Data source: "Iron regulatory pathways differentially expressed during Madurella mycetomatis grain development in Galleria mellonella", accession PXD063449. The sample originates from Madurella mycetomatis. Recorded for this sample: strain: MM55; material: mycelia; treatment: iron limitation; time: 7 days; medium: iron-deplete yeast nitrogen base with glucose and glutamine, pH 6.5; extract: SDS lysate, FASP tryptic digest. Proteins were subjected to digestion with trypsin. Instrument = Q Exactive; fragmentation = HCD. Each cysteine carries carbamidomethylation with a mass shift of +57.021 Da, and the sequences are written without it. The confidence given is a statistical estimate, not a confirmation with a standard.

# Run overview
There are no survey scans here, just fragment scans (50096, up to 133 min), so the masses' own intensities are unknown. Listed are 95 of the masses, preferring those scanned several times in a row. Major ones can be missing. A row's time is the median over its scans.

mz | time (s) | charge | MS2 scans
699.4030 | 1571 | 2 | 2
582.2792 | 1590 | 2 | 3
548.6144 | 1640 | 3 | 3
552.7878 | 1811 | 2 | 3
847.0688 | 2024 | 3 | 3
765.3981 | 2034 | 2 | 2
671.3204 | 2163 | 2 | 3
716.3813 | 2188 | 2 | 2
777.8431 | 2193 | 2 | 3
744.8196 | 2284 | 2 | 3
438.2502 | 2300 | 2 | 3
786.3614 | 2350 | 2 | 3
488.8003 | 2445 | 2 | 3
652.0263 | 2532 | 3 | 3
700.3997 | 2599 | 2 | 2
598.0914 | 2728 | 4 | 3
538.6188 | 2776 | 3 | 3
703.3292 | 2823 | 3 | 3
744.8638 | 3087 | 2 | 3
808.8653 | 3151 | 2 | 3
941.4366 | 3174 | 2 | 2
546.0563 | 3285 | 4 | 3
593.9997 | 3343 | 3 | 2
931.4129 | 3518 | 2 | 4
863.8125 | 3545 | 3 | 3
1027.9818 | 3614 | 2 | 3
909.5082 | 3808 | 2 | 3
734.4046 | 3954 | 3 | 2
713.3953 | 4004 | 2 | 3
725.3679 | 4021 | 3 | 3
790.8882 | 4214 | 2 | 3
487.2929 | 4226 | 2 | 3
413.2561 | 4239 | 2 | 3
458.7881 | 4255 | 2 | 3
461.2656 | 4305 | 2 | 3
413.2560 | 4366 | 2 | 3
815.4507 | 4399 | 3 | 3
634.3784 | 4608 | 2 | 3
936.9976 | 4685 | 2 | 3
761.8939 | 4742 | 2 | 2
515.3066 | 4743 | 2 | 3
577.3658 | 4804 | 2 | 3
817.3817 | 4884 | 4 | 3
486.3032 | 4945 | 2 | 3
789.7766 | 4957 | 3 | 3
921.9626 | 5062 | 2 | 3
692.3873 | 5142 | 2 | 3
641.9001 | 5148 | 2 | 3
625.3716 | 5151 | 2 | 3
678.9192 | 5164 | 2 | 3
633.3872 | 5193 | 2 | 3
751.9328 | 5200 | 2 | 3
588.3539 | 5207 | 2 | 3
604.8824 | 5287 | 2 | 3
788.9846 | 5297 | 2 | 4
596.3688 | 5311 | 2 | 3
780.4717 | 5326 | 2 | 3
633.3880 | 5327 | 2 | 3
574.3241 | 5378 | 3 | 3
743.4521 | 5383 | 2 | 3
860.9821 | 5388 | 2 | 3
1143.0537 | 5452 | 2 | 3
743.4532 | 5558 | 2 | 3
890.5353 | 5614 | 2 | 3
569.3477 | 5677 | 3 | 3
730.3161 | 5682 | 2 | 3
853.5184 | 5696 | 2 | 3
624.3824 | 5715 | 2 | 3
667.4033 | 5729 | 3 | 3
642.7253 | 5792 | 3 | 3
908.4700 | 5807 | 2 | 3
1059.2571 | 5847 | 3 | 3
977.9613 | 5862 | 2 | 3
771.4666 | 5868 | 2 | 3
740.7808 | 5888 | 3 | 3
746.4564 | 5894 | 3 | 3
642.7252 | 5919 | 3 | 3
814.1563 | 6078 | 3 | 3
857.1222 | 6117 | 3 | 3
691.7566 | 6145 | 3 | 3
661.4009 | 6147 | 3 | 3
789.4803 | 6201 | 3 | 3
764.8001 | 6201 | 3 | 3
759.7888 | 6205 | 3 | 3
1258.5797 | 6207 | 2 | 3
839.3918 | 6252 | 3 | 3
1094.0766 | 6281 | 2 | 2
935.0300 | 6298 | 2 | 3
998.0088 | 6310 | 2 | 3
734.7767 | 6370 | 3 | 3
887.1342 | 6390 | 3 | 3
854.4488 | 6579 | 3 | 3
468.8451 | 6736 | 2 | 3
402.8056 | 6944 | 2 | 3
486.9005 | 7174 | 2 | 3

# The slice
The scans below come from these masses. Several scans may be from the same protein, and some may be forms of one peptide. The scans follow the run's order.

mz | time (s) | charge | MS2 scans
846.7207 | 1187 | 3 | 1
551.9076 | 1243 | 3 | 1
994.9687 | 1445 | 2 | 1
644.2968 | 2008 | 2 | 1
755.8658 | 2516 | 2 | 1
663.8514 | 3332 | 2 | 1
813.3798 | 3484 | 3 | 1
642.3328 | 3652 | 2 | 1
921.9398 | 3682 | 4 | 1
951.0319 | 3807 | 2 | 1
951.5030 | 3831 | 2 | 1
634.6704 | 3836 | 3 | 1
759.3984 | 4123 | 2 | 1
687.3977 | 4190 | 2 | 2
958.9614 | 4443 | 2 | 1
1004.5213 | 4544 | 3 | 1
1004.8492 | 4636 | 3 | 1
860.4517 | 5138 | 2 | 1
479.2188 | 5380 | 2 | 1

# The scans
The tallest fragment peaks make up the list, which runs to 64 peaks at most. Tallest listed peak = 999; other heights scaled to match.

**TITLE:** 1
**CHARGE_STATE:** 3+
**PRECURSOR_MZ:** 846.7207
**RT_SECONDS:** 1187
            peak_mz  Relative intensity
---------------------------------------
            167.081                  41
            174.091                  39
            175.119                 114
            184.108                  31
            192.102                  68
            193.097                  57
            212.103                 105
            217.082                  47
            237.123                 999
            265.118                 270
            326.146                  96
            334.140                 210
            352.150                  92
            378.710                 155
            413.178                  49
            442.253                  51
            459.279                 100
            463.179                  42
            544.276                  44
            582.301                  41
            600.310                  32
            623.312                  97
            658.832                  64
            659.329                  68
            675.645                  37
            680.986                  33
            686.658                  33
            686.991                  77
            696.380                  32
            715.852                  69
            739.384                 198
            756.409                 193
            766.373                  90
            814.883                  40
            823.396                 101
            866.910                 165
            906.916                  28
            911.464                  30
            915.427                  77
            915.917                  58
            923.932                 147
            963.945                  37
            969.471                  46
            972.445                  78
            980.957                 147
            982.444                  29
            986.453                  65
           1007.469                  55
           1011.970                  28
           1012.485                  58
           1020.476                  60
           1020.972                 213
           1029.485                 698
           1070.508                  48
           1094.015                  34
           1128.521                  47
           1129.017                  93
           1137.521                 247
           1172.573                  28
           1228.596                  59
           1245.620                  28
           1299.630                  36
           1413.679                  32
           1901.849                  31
Best match: TYSEPNNSNTNAGTTTEPAEAGRR
ID confidence: 0.99
Alternative assignments: none found
Annotated peaks: y1 (175.119), internal PN-CO (184.108), internal PN (212.103), internal SE (217.082), a2 (237.123), b2 (265.118), internal PNN (326.146), b3-H2O (334.140), b3 (352.150), y7^2 (378.710), internal PNNS (413.178), y4-NH3 (442.253), y4 (459.279), b4-H2O (463.179), y10^2 (544.276), internal PAEAGR (582.301), y12^2 (623.312), y13^2 (658.832), y13^2 13C (659.329), y14^2 (715.852), y7-NH3 (739.384), y7 (756.409), y15^2 (766.373), y16-NH3^2 (814.883), y16^2 (823.396), y17^2 (866.910), y18-NH3^2 (915.427), y18^2 (923.932), y9-NH3 (969.471), y19-NH3^2 (972.445), y19^2 (980.957), y20-H2O^2 (1020.476), y20-NH3^2 (1020.972), y20^2 (1029.485), y21^2 (1094.015), y22-H2O^2 (1128.521), y22-NH3^2 (1129.017), y22^2 (1137.521), y12-NH3 (1228.596), y12 (1245.620), y13-NH3 (1299.630), y14-NH3 (1413.679)

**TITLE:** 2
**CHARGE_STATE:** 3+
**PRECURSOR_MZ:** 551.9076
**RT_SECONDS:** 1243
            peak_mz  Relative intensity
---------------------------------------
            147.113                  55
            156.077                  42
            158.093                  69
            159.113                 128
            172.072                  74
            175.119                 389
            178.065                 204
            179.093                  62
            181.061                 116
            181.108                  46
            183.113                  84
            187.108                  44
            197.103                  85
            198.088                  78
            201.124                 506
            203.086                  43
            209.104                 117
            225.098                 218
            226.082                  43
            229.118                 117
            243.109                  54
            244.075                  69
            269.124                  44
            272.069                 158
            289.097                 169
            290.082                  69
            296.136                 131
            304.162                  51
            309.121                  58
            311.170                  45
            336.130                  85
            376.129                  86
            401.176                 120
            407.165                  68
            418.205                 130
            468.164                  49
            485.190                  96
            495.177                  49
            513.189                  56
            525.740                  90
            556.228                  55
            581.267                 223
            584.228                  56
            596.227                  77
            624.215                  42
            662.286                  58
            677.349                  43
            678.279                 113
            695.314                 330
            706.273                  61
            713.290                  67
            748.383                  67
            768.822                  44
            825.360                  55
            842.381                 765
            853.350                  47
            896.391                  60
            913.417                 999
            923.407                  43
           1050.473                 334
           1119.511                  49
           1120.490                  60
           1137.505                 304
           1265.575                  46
Best match: VECQSHAFNYNER
ID confidence: 0.99
Alternative assignments: none found
Annotated peaks: y1-NH3 (158.093), y1 (175.119), internal HA-CO (181.108), internal SH-CO (197.103), a2 (201.124), internal HA (209.104), internal SH (225.098), b2 (229.118), internal EC-H2O (272.069), internal CQ (289.097), internal EC (290.082), internal SHA (296.136), y2 (304.162), internal CQS (376.129), y3-NH3 (401.176), y3 (418.205), internal CQSH (513.189), y8^2 (525.740), y4 (581.267), y5-NH3 (678.279), y5 (695.314), y12-H2O^2 (768.822), y6-NH3 (825.360), y6 (842.381), y7-NH3 (896.391), y7 (913.417), y8 (1050.473), y9-NH3 (1120.490), y9 (1137.505), y10 (1265.575)

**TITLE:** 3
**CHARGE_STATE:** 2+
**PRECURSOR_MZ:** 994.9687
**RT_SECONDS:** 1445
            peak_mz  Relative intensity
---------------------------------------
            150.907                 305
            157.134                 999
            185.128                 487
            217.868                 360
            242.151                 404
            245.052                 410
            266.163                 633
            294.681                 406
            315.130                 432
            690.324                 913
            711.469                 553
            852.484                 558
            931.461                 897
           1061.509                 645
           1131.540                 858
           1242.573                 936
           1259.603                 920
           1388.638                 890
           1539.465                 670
Best match: AIGSGSEGAQAELQNEYHK
ID confidence: 0.90
Alternative assignments: none found
Annotated peaks: a2 (157.134), b2 (185.128), b3 (242.151), y2-H2O (266.163), y5 (690.324), y7 (931.461), y9 (1131.540), y10-NH3 (1242.573), y10 (1259.603)

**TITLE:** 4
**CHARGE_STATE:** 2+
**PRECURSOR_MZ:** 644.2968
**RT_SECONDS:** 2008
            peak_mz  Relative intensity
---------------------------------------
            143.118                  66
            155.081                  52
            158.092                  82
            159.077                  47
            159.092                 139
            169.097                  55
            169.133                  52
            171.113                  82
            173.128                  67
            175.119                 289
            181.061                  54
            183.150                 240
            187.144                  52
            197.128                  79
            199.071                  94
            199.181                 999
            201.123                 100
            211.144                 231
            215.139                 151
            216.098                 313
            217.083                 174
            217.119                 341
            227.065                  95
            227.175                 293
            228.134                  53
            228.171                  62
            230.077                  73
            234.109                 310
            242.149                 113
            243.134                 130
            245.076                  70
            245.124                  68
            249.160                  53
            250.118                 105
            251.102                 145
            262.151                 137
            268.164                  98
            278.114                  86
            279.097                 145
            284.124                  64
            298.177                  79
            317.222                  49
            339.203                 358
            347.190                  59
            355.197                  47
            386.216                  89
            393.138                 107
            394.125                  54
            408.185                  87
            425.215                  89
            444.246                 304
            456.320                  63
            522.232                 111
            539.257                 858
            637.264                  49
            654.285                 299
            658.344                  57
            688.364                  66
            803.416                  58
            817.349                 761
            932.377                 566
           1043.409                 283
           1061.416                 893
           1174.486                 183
Best match: LLEDYDNYSR
ID confidence: 0.99
Alternative assignments: none found
Annotated peaks: y1-NH3 (158.092), y1 (175.119), a2 (199.181), internal LE-CO (215.139), internal ED-CO (217.083), internal ED-H2O (227.065), b2 (227.175), internal DN (230.077), internal LE (243.134), internal ED (245.076), y2-NH3 (245.124), internal NY-CO (250.118), internal YS (251.102), y2 (262.151), internal NY (278.114), internal DY (279.097), internal YDN (393.138), internal DYD (394.125), y3-NH3 (408.185), y3 (425.215), y4-NH3 (522.232), y4 (539.257), y5-NH3 (637.264), y5 (654.285), y6 (817.349), y7 (932.377), y8-H2O (1043.409), y8 (1061.416)

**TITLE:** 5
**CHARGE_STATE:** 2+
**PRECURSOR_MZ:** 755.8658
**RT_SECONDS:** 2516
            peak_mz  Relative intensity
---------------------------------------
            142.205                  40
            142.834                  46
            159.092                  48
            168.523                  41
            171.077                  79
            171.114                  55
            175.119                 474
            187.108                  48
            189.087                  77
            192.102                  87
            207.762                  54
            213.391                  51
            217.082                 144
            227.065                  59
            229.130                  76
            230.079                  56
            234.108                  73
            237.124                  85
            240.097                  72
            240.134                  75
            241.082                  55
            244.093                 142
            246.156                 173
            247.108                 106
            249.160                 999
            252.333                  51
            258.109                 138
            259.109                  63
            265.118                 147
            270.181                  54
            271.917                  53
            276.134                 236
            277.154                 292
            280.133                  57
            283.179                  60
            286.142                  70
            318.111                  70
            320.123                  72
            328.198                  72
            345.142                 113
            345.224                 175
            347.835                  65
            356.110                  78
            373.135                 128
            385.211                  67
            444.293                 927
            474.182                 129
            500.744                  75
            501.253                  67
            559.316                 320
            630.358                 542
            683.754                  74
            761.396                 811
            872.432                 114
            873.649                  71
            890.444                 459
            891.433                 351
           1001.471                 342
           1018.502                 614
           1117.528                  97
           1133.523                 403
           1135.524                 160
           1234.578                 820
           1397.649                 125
Best match: IYTDQEMADVVAR
ID confidence: 0.99
Alternative assignments: none found
Annotated peaks: internal VA (171.114), y1 (175.119), internal TD-CO (189.087), internal TD (217.082), y2-NH3 (229.130), internal YT-CO (237.124), internal QE-H2O (240.097), internal DQ (244.093), y2 (246.156), internal YT-H2O (247.108), a2 (249.160), internal QE (258.109), internal YT (265.118), internal VVA (270.181), b2 (277.154), internal ADV (286.142), internal MAD (318.111), y3-NH3 (328.198), internal TDQ (345.142), y3 (345.224), internal DQE (373.135), internal ADVV (385.211), y4 (444.293), internal TDQE (474.182), y9-H2O^2 (500.744), y5 (559.316), y6 (630.358), y7 (761.396), y8-H2O (872.432), y8 (890.444), y9-NH3 (1001.471), y9 (1018.502), y10 (1133.523), y11 (1234.578), y12 (1397.649)

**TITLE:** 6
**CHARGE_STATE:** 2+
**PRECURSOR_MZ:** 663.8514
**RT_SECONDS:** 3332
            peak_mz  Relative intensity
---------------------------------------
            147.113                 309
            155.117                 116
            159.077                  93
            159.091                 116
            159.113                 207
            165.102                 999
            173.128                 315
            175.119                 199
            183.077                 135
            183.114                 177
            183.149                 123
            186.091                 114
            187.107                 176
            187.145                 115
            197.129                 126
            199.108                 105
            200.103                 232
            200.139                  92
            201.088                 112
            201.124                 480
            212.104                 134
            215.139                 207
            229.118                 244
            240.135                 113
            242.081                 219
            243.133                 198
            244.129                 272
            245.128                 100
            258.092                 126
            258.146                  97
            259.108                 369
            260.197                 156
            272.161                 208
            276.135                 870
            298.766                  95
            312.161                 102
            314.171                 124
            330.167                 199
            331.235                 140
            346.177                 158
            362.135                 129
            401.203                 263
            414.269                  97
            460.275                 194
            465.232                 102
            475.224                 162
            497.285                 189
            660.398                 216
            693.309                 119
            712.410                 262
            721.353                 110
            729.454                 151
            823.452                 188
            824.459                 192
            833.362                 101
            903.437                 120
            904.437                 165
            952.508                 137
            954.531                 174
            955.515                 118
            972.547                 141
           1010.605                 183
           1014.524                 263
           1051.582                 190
Best match: FQVEYSLEAIK
ID confidence: 0.99
Alternative assignments: none found
Annotated peaks: y1 (147.113), b2-NH3 (259.108), y2 (260.197), b2 (276.135), internal LEA (314.171), internal SLE (330.167), y3 (331.235), internal SLEA (401.203), y4 (460.275), y6 (660.398), y7 (823.452), y7 13C (824.459), y8 (952.508), y9 (1051.582)

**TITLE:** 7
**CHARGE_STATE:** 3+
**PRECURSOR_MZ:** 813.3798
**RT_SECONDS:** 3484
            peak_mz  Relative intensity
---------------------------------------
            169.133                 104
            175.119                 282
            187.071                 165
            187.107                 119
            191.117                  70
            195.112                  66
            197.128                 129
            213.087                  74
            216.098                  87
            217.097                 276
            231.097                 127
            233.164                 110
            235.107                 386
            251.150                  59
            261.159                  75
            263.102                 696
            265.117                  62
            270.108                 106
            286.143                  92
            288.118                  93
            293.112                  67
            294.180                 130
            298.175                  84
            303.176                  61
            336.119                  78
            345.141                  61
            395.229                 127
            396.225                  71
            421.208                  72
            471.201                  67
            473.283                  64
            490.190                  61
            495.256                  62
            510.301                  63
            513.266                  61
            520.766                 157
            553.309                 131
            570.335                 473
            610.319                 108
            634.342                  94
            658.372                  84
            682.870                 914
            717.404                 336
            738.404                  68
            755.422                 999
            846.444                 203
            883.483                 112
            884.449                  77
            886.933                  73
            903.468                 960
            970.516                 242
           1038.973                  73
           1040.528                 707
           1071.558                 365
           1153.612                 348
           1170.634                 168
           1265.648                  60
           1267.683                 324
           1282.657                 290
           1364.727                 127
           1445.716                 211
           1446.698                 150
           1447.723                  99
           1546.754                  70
Best match: FDVGETENTYELHGEFPGLQR
ID confidence: 0.99
Alternative assignments: none found
Annotated peaks: y1 (175.119), internal GE (187.071), internal ET-H2O (213.087), internal NT (216.098), internal ET (231.097), a2 (235.107), internal LH (251.150), b2 (263.102), internal TY (265.117), internal GET-H2O (270.108), internal GET (288.118), internal YE (293.112), y2 (303.176), internal TEN (345.141), internal PGLQ (396.225), internal HGEF (471.201), y4 (473.283), y9^2 (520.766), y5-NH3 (553.309), y5 (570.335), y6 (717.404), y7 (846.444), y8 (903.468), y9 (1040.528), y10 (1153.612), y11 (1282.657), y12 (1445.716), y13 (1546.754)
Probably mixed in: FLPPVTSQPPAALMR (2+, m/z 812.95): b2 (261.159), y6 (658.372), y7 (755.422), y8 (883.483), y9 (970.516), y10 (1071.558), y11 (1170.634), y12 (1267.683), y13 (1364.727)

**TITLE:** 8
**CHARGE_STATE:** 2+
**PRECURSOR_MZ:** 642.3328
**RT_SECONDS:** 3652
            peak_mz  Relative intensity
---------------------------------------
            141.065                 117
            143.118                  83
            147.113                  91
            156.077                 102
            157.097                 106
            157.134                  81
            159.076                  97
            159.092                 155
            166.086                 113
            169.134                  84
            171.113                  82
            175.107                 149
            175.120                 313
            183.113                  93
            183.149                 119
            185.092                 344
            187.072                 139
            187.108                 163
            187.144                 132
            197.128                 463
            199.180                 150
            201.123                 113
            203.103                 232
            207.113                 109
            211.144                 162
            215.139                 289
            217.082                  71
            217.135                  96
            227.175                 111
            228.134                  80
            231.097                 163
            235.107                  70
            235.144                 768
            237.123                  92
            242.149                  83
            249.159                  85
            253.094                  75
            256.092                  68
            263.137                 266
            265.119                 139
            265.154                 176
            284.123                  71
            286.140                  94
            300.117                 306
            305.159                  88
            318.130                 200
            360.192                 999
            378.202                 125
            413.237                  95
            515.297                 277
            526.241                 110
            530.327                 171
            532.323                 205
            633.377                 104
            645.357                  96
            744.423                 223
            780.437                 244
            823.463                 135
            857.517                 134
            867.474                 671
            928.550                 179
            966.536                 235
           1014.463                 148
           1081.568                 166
Best match: TTDVSFTPLFR
ID confidence: 0.99
Alternative assignments: none found
Annotated peaks: a2 (175.107), y1 (175.120), b2-H2O (185.092), b2 (203.103), b3-H2O (300.117), y2-NH3 (305.159), b3 (318.130), y4-NH3 (515.297), y4 (532.323), y5 (633.377), y6 (780.437), y7 (867.474), y8 (966.536), y9 (1081.568)

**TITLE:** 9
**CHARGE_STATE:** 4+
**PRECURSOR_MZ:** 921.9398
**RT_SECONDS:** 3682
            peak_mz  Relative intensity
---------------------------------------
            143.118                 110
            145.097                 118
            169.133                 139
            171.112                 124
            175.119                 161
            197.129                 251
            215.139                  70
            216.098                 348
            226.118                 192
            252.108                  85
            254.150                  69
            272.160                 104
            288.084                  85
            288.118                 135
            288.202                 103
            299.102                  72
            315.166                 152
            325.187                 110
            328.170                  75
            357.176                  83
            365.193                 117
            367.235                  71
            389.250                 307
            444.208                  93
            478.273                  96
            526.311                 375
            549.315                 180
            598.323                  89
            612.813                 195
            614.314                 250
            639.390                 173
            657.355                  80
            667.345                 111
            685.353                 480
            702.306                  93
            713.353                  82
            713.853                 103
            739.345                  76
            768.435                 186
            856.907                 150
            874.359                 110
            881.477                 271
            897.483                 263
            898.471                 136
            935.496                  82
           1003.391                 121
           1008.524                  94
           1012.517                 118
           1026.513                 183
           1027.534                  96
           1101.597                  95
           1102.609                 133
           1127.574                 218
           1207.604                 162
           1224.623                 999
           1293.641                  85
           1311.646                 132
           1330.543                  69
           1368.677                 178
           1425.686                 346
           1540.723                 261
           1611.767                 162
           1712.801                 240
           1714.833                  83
Best match: none found

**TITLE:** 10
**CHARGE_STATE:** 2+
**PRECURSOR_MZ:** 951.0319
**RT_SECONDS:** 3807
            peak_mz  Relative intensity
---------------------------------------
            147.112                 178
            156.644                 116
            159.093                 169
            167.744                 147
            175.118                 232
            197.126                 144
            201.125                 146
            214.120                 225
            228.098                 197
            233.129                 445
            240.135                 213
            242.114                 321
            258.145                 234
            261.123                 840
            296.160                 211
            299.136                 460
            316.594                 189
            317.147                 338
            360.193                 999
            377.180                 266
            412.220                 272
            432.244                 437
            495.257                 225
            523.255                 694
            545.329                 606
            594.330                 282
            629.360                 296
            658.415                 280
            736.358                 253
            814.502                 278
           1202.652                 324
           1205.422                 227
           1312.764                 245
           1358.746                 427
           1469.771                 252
Best match: LGSTAIGVATSEGVILGVEK
ID confidence: 0.90
Alternative assignments: none found
Annotated peaks: y1 (147.112), b3-H2O (240.135), b3 (258.145), internal GSTA (317.147), b5-H2O (412.220), y4 (432.244), y5 (545.329), y6 (658.415), y8 (814.502), y12 (1202.652), y14 (1358.746)

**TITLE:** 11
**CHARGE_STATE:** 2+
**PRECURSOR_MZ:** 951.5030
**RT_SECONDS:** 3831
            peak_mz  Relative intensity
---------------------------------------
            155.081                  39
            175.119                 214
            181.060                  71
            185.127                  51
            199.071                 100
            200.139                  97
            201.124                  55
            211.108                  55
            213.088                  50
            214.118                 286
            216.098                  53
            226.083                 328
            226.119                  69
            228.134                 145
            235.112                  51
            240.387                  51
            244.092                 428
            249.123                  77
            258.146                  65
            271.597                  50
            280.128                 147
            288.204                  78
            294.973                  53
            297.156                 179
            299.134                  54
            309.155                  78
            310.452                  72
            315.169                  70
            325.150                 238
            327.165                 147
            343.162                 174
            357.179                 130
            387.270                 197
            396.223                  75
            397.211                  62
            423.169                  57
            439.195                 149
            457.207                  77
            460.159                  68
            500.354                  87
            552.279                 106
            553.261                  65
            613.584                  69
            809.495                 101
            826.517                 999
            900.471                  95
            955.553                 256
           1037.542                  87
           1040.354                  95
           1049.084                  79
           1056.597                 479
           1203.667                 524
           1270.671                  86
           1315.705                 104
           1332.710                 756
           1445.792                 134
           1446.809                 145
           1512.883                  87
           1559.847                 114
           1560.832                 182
Best match: ENVNIEFTEPQTIVIR
ID confidence: 0.99
Alternative assignments: none found
Annotated peaks: y1 (175.119), internal NI-CO (200.139), internal NV (214.118), a2 (216.098), b2-H2O (226.083), internal PQ (226.119), internal NI (228.134), b2 (244.092), internal FT (249.123), y2 (288.204), internal PQT-H2O (309.155), a3 (315.169), b3-H2O (325.150), internal PQT (327.165), b3 (343.162), internal NIE (357.179), y3 (387.270), b4-H2O (439.195), b4 (457.207), y4 (500.354), b5-H2O (552.279), b5-NH3 (553.261), y7-NH3 (809.495), y7 (826.517), y8 (955.553), y9 (1056.597), y10 (1203.667), y11-NH3 (1315.705), y11 (1332.710), y12 (1445.792), y13 (1559.847)

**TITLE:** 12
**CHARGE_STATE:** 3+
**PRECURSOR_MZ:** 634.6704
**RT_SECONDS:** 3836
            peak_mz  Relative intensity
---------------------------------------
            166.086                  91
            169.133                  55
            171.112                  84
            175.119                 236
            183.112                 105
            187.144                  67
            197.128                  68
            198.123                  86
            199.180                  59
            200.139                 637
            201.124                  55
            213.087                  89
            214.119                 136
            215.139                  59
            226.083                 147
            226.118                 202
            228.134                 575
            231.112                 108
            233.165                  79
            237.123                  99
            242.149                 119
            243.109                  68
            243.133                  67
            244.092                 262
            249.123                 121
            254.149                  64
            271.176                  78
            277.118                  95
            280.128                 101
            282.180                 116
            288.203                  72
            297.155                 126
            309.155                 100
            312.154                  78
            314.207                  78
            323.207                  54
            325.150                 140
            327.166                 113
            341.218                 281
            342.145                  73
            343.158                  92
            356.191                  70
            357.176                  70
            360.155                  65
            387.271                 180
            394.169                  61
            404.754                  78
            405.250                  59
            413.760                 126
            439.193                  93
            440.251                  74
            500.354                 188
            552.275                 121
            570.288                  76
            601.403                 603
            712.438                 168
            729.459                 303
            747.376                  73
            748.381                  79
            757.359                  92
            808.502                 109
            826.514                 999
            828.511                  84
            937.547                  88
The same neutral mass as scan 11, in a different charge state and at about the same time. Recurring here: scan 11's b2, b3, y1, y2, y3, y4 and y7.
Best match: ENVNIEFTEPQTIVIR
ID confidence: 0.99
Alternative assignments: none found
Annotated peaks: y1 (175.119), internal TI-CO (187.144), internal TI-H2O (197.128), internal PQ-CO (198.123), internal NI-CO (200.139), internal NV (214.119), internal TI (215.139), b2-H2O (226.083), internal PQ (226.118), internal NI (228.134), internal FT-H2O (231.112), internal IE (243.133), b2 (244.092), internal FT (249.123), y2-NH3 (271.176), internal EF (277.118), y2 (288.203), internal PQT-H2O (309.155), internal TIV (314.207), b3-H2O (325.150), internal PQT (327.166), b3 (343.158), internal NIE (357.176), y3 (387.271), y7-H2O^2 (404.754), y7-NH3^2 (405.250), y7^2 (413.760), b4-H2O (439.193), internal PQTI (440.251), y4 (500.354), b5-H2O (552.275), b5 (570.288), y5 (601.403), y6-NH3 (712.438), y6 (729.459), y7-H2O (808.502), y7 (826.514), y8-H2O (937.547)

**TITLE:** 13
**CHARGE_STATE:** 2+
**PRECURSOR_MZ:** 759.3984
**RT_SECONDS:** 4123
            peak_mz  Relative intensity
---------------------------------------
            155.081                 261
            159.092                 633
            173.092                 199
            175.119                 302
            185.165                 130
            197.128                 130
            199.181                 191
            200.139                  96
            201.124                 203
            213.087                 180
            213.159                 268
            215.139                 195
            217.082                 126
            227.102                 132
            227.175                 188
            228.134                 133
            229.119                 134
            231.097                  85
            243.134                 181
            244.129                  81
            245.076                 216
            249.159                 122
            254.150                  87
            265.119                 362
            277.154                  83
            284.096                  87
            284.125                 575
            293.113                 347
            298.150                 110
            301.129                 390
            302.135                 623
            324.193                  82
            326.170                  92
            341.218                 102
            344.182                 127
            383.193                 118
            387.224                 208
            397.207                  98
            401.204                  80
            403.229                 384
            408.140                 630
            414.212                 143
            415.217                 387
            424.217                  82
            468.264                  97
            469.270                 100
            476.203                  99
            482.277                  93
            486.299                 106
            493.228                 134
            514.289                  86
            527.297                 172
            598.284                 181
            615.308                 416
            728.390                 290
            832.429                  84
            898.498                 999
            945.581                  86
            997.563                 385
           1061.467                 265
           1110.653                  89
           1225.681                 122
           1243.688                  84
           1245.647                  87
Best match: YEDLVGIIPDVER
ID confidence: 0.99
Alternative assignments: none found
Annotated peaks: y1 (175.119), a2 (265.119), b2 (293.113), internal IPD (326.170), y3 (403.229), b3 (408.140), y5-NH3 (598.284), y5 (615.308), y6 (728.390), y8 (898.498), y9 (997.563), y10 (1110.653), y11 (1225.681)

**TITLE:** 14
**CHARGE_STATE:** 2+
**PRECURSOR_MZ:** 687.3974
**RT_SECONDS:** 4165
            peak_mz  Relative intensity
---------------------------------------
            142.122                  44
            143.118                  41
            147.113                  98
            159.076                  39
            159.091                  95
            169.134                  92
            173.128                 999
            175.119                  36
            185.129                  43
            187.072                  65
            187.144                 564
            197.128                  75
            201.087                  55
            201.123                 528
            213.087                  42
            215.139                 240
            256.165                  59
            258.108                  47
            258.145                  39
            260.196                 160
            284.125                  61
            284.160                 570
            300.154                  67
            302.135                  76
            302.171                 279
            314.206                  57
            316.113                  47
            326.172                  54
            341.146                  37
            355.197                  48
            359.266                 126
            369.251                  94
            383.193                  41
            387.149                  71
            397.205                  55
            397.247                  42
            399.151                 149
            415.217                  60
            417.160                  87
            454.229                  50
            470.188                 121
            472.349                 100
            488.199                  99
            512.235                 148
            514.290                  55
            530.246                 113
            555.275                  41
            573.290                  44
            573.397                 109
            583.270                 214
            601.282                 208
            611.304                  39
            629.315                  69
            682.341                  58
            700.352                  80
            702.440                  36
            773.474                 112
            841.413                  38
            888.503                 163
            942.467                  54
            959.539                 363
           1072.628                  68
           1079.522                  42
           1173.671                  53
Best match: SLTIADAETLVLK
ID confidence: 0.99
Alternative assignments: none found
Annotated peaks: y1 (147.113), internal AD-CO (159.076), a2 (173.128), internal IA (185.129), internal AD (187.072), internal LT-CO (187.144), internal LT-H2O (197.128), internal AE (201.087), b2 (201.123), internal LT (215.139), internal ADA (258.108), y2 (260.196), internal AET-H2O (284.125), b3-H2O (284.160), internal IAD (300.154), internal AET (302.135), b3 (302.171), internal TLV (314.206), internal DAE (316.113), y3 (359.266), internal ADAE (387.149), b4-H2O (397.247), internal AETL (415.217), internal DAET (417.160), y4 (472.349), y5 (573.397), y6 (702.440), y7 (773.474), y8 (888.503), y9 (959.539), y10 (1072.628), y11 (1173.671)

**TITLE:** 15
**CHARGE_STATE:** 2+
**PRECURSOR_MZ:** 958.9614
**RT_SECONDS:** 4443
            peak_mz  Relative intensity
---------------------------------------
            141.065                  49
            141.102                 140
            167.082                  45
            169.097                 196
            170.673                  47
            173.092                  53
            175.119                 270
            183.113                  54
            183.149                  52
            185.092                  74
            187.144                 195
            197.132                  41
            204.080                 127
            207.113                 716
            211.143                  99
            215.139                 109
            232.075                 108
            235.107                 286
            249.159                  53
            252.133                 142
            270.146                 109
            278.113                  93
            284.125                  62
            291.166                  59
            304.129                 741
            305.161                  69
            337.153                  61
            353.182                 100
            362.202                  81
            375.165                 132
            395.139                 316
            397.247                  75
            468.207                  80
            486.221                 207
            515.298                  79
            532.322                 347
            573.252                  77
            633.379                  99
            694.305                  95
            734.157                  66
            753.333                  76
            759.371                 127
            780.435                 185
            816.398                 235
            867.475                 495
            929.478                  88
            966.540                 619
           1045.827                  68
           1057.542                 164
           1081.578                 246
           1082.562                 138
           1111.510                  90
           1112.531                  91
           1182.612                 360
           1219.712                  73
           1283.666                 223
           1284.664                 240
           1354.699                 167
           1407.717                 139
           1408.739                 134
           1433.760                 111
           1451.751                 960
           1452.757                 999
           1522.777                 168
Against scan 8, this peptide measures about 633.26 Da heavier. Shared peaks include scan 8's y1, y4, y5, y6, y7, y8 and y9.
Best match: SFCAPATTDVSFTPLFR
ID confidence: 0.99
Alternative assignments: none found
Annotated peaks: internal AP-CO (141.102), internal AP (169.097), internal AT (173.092), y1 (175.119), internal PL-CO (183.149), internal CA-CO (204.080), a2 (207.113), internal PL (211.143), internal CA (232.075), b2 (235.107), internal PAT-H2O (252.133), internal PAT (270.146), y2-NH3 (305.161), b3 (395.139), internal PATTD (486.221), y4-NH3 (515.298), y4 (532.322), y5 (633.379), y6 (780.435), y7 (867.475), y8 (966.540), y9 (1081.578), y10 (1182.612), y11 (1283.666), y11 13C (1284.664), y12 (1354.699), y13-H2O (1433.760), y13 (1451.751), y13 13C (1452.757), y14 (1522.777)

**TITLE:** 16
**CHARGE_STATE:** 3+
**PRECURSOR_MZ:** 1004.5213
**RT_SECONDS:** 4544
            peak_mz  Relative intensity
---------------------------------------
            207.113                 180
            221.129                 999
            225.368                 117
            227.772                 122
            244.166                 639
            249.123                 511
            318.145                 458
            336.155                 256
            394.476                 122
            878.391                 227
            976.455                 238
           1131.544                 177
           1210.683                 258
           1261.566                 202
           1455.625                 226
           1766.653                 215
Best match: TFSFPTPVDHDNVTANLNNGILTVTVPK
ID confidence: 0.60
Alternative assignments: other, 0.40
Annotated peaks: a2 (221.129), y2 (244.166), b2 (249.123), b3-H2O (318.145), b3 (336.155)

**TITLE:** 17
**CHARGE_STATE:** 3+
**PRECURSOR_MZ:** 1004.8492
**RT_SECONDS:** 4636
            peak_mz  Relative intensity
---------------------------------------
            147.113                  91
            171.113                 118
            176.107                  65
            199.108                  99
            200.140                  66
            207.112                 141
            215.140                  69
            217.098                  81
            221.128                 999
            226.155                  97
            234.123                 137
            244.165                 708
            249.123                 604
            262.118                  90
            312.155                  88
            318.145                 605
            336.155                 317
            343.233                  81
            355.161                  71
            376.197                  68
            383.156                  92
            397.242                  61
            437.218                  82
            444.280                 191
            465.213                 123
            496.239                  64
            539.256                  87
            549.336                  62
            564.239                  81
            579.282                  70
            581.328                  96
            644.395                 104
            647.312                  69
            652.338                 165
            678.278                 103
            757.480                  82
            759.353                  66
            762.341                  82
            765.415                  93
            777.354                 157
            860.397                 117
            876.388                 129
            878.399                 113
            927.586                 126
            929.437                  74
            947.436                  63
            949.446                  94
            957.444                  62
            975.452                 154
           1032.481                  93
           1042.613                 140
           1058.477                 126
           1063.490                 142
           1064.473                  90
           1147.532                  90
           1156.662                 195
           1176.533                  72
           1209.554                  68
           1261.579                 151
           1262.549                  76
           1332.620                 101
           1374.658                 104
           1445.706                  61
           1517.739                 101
Best match: TFSFPTPVDHDNVTANLNN[+0.9840]GILTVTVPK
ID confidence: 0.90
Alternative assignments: none found
Annotated peaks: y1 (147.113), internal GI (171.113), internal PT (199.108), internal LT (215.140), a2 (221.128), y2-H2O (226.155), y2 (244.165), b2 (249.123), internal PVD (312.155), b3-H2O (318.145), b3 (336.155), y3 (343.233), internal VTVP (397.242), y4 (444.280), b4-H2O (465.213), internal PVDHD (564.239), y6 (644.395), internal PTPVDH (647.312), internal PVDHDN (678.278), y7 (757.480), y9 (927.586), y10 (1042.613), y11 (1156.662)

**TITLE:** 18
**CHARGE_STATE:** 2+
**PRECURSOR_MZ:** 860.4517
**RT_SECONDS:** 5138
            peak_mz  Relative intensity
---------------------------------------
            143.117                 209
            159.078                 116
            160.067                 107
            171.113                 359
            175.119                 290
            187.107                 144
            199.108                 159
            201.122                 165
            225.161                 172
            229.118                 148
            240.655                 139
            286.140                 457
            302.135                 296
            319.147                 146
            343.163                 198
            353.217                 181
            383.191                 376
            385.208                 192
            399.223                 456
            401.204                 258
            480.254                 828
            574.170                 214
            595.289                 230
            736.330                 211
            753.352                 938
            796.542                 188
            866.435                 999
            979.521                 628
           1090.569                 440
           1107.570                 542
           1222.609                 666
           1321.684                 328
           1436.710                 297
Best match: LGIDVDQLLSADSAFR
ID confidence: 0.99
Alternative assignments: none found
Annotated peaks: a2 (143.117), internal SA (159.078), b2 (171.113), y1 (175.119), internal LS (201.122), internal ID (229.118), internal GID (286.140), internal VDQ (343.163), internal GIDV (385.208), b4 (399.223), y4 (480.254), y5 (595.289), y7-NH3 (736.330), y7 (753.352), y8 (866.435), y9 (979.521), y10 (1107.570), y11 (1222.609), y12 (1321.684), y13 (1436.710)

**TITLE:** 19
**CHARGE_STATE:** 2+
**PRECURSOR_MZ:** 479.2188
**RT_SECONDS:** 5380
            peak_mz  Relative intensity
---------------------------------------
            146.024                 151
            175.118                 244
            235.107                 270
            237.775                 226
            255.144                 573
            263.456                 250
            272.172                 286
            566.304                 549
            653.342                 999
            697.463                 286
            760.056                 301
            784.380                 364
Best match: [+42.0106]-MMSFFPR
ID confidence: 0.99
Alternative assignments: none found
Annotated peaks: y1 (175.118), internal SF (235.107), y2-NH3 (255.144), y2 (272.172), y4 (566.304), y5 (653.342), y6 (784.380)

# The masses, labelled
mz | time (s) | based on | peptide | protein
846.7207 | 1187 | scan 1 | TYSEPNNSNTNAGTTTEPAEAGRR | 30 kDa heat shock protein (A0A175W4N5)
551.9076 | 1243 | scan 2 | VECQSHAFNYNER | Proteasome subunit alpha type (A0A175W134)
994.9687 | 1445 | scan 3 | AIGSGSEGAQAELQNEYHK | Proteasome subunit alpha type (A0A175W134)
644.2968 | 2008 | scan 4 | LLEDYDNYSR | 30 kDa heat shock protein (A0A175W4N5)
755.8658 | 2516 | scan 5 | IYTDQEMADVVAR | Proteasome subunit alpha type (A0A175W134)
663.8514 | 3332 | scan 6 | FQVEYSLEAIK | Proteasome subunit alpha type (A0A175W134)
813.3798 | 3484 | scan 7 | FDVGETENTYELHGEFPGLQR | 30 kDa heat shock protein (A0A175W4N5)
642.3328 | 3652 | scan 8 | TTDVSFTPLFR | 30 kDa heat shock protein (A0A175W4N5)
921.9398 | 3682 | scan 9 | no label | -
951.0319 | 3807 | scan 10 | LGSTAIGVATSEGVILGVEK | Proteasome subunit alpha type (A0A175W134)
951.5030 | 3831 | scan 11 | ENVNIEFTEPQTIVIR | 30 kDa heat shock protein (A0A175W4N5)
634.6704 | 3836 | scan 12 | ENVNIEFTEPQTIVIR | 30 kDa heat shock protein (A0A175W4N5)
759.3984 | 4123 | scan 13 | YEDLVGIIPDVER | Tripeptidyl aminopeptidase (A0A175VPI1)
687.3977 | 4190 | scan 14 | SLTIADAETLVLK | Proteasome subunit alpha type (A0A175W134)
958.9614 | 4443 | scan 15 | SFCAPATTDVSFTPLFR | 30 kDa heat shock protein (A0A175W4N5)
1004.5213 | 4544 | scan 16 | TFSFPTPVDHDNVTANLNNGILTVTVPK (uncertain) | 30 kDa heat shock protein (A0A175W4N5), if the peptide is right
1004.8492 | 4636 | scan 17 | TFSFPTPVDHDNVTANLNN[+0.9840]GILTVTVPK | 30 kDa heat shock protein (A0A175W4N5)
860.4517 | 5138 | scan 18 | LGIDVDQLLSADSAFR | Tripeptidyl aminopeptidase (A0A175VPI1)
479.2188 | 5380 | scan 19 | [+42.0106]-MMSFFPR | 30 kDa heat shock protein (A0A175W4N5)

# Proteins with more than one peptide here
- Scans 1, 4, 7, 8, 11, 12, 15, 17 and 19: 8 peptides of 30 kDa heat shock protein (MMYC01_205495, A0A175W4N5). These scans cover residues 1-34, 61-97, 103-126 and 191-218 of its 230 residues. Scan 16 may belong here too.
- Scans 2, 3, 5, 6, 10 and 14: 6 peptides of Proteasome subunit alpha type (MMYC01_205557, A0A175W134). These scans cover residues 22-52, 94-106, 170-201 and 228-240 of its 244 residues.
- Scans 13 and 18: 2 peptides of Tripeptidyl aminopeptidase (MMYC01_210541, A0A175VPI1). These scans cover residues 235-250 and 368-380 of its 496 residues.